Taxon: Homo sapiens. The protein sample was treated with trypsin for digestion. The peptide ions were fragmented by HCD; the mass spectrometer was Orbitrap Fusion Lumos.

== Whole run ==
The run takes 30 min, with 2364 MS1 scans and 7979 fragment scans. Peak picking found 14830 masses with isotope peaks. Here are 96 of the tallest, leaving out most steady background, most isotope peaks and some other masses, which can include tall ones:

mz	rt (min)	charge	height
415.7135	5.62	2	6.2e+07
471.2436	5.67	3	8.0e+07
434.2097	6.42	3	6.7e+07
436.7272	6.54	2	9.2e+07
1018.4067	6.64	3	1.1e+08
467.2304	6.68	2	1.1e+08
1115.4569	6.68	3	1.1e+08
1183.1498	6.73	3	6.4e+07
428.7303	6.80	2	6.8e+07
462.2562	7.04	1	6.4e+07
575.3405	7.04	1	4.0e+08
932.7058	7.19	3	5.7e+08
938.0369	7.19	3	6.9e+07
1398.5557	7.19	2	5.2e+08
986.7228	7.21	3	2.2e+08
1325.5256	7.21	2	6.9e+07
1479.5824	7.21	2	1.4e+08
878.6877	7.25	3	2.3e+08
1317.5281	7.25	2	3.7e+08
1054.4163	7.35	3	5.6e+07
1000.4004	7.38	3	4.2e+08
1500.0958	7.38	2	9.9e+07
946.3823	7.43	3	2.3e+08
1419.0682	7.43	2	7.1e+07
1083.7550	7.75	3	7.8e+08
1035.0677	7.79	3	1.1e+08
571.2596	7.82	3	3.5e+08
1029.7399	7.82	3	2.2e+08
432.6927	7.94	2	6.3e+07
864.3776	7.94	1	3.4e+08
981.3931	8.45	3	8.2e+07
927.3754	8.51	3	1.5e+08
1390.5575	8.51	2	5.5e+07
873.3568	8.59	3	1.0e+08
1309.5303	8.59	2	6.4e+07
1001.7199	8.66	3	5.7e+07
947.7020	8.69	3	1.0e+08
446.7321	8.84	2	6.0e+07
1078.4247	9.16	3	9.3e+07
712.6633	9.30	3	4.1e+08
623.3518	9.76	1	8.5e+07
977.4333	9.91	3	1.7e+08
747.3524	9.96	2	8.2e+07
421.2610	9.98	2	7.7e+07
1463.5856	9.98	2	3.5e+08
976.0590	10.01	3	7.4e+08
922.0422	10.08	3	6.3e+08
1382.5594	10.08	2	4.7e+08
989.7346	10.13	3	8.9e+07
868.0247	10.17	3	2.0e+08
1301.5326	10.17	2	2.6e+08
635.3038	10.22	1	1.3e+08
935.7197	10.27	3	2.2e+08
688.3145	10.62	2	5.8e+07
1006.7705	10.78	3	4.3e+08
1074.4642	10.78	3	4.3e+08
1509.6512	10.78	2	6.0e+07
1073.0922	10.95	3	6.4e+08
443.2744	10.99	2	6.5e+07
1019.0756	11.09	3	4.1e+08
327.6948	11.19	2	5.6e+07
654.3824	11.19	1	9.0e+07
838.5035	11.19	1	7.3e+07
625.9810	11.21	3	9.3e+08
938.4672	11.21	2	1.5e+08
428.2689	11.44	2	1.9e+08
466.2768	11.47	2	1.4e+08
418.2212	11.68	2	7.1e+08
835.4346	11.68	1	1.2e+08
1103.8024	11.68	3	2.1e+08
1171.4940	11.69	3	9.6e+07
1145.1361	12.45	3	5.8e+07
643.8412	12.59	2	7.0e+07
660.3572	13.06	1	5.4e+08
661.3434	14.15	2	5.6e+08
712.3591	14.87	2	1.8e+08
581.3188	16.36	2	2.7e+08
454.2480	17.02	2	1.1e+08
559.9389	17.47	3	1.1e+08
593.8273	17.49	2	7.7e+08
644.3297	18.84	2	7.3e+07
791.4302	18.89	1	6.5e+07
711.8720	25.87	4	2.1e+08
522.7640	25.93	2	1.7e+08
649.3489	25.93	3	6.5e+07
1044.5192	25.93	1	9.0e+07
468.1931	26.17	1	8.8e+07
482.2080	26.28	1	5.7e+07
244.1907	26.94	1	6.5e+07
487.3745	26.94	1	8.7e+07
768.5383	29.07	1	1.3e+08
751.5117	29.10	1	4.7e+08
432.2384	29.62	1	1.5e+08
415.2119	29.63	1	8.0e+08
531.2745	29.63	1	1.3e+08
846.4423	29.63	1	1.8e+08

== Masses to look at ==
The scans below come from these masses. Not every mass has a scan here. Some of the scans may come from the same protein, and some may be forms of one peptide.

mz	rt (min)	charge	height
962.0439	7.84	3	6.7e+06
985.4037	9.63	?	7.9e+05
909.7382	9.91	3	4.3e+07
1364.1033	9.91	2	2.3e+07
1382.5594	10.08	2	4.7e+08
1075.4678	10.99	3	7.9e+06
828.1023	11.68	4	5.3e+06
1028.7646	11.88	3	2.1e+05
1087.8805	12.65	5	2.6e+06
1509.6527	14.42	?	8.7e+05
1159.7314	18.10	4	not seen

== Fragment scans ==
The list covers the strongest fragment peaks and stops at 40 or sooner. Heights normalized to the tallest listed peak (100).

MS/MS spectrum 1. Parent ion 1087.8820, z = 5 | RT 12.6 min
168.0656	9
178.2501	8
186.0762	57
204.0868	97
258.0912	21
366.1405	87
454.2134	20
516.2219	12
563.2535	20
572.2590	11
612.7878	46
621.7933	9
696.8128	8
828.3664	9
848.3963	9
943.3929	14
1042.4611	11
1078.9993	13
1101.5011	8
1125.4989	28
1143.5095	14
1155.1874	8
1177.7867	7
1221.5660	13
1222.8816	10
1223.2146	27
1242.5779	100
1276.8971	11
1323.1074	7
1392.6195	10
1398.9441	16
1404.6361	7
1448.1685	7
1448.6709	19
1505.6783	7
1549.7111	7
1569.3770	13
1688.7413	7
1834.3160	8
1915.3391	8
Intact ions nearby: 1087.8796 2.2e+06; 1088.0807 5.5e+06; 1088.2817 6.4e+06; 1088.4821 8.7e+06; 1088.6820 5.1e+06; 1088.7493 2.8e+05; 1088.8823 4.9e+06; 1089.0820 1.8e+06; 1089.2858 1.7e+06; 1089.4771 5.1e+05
Annotated peaks: no assignments
Best match: unknown

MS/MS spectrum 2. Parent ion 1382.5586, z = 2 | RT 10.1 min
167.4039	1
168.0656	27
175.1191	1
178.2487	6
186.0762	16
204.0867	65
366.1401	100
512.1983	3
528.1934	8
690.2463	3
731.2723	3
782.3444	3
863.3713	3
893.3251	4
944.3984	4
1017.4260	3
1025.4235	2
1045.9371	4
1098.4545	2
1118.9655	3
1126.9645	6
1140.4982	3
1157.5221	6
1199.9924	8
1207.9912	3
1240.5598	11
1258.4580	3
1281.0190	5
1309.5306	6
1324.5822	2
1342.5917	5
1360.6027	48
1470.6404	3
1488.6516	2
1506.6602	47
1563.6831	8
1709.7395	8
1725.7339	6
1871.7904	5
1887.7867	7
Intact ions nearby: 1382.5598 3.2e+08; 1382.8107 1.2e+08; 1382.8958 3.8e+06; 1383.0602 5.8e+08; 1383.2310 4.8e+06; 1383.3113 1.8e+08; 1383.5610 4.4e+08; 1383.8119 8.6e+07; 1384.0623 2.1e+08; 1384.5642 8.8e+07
Annotated peaks: no assignments
Best match: none found

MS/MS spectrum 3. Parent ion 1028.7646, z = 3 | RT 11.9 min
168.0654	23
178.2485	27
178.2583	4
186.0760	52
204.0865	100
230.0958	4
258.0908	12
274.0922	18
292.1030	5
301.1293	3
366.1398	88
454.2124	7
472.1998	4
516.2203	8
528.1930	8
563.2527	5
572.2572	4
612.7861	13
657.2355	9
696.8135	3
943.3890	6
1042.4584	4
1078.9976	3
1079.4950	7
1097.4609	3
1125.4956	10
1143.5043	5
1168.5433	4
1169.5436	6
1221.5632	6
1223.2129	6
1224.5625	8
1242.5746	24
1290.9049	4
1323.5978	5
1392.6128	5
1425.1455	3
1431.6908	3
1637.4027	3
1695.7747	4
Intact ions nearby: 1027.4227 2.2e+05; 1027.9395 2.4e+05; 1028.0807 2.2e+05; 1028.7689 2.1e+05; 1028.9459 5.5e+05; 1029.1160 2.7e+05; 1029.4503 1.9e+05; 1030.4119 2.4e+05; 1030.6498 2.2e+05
Annotated peaks: no assignments
Best match: no reliable match

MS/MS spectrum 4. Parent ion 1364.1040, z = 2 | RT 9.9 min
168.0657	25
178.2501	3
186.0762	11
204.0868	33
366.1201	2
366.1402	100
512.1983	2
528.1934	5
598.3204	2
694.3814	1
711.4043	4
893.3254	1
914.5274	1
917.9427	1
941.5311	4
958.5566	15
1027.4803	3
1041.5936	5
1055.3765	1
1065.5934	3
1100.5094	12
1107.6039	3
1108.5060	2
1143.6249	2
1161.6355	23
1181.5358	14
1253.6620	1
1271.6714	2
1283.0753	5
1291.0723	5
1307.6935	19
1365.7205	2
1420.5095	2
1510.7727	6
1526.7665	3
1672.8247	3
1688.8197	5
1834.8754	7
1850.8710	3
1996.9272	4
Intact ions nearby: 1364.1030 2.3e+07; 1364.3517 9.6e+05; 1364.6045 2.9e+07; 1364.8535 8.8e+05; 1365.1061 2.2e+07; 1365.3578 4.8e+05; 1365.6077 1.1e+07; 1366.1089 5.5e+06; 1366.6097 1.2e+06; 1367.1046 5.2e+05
Annotated peaks:
- 598.3204: b6
- 711.4043: b7 +I
- 694.3814: b7-NH3
- 168.0657: ox HexNAc-2H2O
- 186.0762: ox HexNAc-H2O
- 204.0868: ox HexNAc
- 366.1402: ox HexHexNAc
- 512.1983: ox HexHexNAcFuc
- 528.1934: ox Hex2HexNAc
- 958.5566: Y0
- 1161.6355: Y1
- 1307.6935: Y1+Fuc
- 1510.7727: Y2+Fuc
- 1526.7665: Y3
- 1688.8197: Y4
- 1850.8710: Y5
Best match: TPLTAN[Glycan:HexNAc4Hex5Fuc1]ITK
Estimated confidence: 0.90
From: Immunoglobulin alpha-2 heavy chain (P0DOX2) (or a close relative)

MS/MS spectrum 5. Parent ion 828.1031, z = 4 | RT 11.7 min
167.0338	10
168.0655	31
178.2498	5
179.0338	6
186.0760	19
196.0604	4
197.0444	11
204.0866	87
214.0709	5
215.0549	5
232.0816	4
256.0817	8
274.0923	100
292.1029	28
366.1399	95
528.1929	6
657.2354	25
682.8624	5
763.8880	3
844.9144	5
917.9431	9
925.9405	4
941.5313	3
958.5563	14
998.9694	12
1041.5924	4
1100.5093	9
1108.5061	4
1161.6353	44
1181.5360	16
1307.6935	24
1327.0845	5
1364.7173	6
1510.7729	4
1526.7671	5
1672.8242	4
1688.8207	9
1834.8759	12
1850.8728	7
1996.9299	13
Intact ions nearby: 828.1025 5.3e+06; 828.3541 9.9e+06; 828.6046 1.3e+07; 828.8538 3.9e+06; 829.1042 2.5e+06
Annotated peaks: no assignments
Best match: no confident match

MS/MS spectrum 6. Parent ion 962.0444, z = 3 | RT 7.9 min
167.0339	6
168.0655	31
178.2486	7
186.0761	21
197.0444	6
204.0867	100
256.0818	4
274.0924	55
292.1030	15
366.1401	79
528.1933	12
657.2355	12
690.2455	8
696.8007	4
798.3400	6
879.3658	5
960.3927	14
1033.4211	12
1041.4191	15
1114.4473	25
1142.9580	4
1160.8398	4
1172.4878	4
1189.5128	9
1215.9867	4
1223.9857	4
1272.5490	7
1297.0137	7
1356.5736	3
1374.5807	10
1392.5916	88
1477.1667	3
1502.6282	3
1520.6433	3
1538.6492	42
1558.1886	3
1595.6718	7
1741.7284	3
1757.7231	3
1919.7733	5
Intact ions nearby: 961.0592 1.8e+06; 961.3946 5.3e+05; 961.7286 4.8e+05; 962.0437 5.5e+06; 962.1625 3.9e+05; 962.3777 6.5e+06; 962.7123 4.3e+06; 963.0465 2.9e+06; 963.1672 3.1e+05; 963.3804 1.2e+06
Annotated peaks: no assignments
Best match: no peptide assigned

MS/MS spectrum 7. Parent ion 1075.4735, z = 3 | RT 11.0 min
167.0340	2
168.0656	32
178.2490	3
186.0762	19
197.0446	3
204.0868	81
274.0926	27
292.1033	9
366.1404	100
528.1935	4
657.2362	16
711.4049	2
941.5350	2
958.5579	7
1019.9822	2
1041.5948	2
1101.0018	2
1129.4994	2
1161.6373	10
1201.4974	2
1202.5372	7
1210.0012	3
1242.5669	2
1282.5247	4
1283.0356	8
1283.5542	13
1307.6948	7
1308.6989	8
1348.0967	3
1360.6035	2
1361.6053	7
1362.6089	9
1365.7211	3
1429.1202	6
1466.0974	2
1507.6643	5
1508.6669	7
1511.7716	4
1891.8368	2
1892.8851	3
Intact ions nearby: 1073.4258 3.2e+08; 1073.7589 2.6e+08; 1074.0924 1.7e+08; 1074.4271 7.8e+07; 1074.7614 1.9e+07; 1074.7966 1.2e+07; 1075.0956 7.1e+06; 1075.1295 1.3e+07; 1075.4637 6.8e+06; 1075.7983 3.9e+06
Annotated peaks: no assignments
Best match: unknown

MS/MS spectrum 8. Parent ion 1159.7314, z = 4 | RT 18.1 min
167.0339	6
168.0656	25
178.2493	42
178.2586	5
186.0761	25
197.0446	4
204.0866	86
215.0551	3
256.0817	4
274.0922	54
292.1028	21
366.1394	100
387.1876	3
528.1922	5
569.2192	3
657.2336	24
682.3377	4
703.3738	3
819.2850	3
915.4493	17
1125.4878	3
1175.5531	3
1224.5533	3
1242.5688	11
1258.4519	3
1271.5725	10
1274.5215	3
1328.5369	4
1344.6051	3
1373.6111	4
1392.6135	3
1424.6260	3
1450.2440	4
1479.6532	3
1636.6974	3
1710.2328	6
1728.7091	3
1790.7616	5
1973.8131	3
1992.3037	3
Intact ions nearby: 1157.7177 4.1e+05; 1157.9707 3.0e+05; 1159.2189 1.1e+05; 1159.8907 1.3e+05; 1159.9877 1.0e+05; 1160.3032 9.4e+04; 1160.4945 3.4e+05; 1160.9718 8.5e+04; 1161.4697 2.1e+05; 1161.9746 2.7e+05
Annotated peaks:
- 703.3738: y6
- 915.4493: y8 +PD
- 1392.6135: y12
- 1479.6532: y13 +S
- 1424.6260: b13
- 1636.6974: b15 +PD
- 168.0656: ox HexNAc-2H2O
- 186.0761: ox HexNAc-H2O
- 204.0866: ox HexNAc
- 366.1394: ox HexHexNAc
- 528.1922: ox Hex2HexNAc
- 1271.5725: Y1²⁺
- 1344.6051: Y1+Fuc²⁺
Best match: GLTFQQNASSMC[Carbamidomethyl]VPDQDTAIR plus an N-glycan near 2296 Da; its composition is open, taking the precursor as the M+1 isotope peak
Estimated confidence: 0.90
From: Immunoglobulin heavy constant mu (IGHM, P01871) (or a close relative)

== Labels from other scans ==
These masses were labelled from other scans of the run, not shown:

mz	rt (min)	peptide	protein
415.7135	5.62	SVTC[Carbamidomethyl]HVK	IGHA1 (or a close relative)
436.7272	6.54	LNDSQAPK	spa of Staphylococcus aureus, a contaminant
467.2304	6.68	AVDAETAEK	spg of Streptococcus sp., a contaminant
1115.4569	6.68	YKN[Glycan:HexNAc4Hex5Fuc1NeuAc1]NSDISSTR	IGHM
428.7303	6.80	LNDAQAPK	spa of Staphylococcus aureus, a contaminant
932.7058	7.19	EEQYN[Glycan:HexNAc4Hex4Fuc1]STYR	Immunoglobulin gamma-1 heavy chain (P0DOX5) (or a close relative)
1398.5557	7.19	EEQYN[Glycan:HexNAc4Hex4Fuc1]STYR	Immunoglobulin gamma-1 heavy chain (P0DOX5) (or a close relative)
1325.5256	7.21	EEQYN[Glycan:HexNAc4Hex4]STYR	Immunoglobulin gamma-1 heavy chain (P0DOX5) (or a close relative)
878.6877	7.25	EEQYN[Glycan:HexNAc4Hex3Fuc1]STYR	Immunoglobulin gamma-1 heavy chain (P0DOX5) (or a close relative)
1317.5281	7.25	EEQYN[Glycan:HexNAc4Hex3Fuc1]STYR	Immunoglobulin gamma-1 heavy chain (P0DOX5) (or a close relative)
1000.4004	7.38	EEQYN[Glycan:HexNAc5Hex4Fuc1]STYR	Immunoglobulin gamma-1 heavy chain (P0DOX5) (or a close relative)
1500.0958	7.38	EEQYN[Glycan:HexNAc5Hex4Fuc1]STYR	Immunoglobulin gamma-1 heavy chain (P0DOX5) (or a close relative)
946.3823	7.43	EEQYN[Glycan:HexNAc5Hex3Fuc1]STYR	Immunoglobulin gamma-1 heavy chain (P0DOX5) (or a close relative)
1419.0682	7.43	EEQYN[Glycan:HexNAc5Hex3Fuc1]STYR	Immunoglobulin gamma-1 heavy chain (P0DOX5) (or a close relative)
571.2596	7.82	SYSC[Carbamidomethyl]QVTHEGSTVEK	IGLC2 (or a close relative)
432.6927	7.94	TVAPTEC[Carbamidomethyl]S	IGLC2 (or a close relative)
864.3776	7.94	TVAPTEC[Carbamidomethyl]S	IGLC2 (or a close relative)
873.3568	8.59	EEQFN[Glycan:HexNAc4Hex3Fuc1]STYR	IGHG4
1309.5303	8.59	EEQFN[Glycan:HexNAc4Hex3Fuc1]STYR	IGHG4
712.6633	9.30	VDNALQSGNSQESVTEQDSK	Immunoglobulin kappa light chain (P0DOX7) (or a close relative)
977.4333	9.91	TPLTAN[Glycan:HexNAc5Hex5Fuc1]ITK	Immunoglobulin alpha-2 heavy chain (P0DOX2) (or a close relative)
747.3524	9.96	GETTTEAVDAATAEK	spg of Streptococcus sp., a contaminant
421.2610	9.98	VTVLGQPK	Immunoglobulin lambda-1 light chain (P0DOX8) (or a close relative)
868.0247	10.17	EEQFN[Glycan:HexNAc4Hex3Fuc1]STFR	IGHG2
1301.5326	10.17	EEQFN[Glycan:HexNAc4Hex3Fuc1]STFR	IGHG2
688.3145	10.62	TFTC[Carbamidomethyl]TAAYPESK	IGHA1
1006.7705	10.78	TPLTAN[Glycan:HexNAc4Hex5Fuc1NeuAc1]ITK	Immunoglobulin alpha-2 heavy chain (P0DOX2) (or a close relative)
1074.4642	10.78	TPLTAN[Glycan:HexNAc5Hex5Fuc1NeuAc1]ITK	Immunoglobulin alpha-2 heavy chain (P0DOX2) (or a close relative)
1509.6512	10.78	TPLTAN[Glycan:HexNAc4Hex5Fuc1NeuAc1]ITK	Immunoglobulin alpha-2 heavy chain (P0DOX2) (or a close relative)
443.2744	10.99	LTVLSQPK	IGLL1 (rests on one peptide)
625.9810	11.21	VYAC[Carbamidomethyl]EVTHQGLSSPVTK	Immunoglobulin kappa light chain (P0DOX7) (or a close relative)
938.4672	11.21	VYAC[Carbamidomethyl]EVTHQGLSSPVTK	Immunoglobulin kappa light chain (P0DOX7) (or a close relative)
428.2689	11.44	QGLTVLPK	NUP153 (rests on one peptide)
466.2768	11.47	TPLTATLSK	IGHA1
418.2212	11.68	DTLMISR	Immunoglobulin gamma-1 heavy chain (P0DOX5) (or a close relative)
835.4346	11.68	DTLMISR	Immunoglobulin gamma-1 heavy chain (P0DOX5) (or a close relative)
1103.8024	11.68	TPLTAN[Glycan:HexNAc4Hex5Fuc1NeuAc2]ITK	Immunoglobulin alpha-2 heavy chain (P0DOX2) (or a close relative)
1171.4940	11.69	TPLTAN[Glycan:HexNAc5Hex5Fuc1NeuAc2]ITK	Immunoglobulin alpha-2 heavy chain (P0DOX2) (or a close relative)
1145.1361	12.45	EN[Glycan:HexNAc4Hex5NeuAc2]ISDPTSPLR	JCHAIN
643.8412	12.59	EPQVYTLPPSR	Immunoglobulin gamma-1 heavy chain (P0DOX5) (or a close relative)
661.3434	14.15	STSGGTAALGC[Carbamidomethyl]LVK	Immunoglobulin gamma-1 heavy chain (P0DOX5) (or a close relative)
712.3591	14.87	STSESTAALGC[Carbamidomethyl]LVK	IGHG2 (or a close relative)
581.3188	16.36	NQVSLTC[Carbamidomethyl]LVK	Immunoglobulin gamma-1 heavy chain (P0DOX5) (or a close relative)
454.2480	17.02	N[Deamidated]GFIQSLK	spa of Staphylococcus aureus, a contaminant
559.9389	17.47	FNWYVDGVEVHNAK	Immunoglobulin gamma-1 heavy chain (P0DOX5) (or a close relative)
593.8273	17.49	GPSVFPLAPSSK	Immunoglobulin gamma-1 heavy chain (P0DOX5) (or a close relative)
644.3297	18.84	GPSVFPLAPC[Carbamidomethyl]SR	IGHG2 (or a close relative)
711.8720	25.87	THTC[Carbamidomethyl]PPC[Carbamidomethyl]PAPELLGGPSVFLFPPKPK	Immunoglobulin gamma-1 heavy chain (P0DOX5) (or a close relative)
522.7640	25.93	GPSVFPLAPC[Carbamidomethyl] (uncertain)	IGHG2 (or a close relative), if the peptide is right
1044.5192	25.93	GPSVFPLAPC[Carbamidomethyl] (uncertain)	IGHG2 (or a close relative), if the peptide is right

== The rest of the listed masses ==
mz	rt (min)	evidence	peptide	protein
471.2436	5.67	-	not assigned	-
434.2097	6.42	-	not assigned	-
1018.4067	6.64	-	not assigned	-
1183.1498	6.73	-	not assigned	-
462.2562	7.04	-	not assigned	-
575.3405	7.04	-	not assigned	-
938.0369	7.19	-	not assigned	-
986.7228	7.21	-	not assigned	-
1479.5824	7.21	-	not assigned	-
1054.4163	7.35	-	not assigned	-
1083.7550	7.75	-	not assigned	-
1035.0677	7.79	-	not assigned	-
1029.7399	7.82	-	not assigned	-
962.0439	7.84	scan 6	not assigned	-
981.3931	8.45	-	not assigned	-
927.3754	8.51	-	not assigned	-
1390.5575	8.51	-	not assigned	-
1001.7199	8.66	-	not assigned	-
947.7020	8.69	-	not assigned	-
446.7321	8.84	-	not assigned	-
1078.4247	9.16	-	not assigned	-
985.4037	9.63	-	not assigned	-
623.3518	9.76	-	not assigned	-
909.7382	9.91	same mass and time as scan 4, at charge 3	TPLTAN[Glycan:HexNAc4Hex5Fuc1]ITK	Immunoglobulin alpha-2 heavy chain (P0DOX2) (or a close relative)
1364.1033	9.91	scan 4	TPLTAN[Glycan:HexNAc4Hex5Fuc1]ITK	Immunoglobulin alpha-2 heavy chain (P0DOX2) (or a close relative)
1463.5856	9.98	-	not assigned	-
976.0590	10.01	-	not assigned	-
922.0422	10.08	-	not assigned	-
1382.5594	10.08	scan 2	not assigned	-
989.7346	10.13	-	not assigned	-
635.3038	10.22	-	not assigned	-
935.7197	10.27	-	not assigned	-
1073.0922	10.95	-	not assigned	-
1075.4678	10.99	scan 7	not assigned	-
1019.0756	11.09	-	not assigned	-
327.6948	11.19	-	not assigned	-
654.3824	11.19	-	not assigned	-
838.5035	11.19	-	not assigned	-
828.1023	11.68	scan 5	not assigned	-
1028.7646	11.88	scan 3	not assigned	-
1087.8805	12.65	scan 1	not assigned	-
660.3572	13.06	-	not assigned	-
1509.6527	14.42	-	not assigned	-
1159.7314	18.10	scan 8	GLTFQQNASSMC[Carbamidomethyl]VPDQDTAIR with an N-glycan of about 2296 Da, composition not settled, taking the precursor as the M+1 isotope peak	IGHM (or a close relative)
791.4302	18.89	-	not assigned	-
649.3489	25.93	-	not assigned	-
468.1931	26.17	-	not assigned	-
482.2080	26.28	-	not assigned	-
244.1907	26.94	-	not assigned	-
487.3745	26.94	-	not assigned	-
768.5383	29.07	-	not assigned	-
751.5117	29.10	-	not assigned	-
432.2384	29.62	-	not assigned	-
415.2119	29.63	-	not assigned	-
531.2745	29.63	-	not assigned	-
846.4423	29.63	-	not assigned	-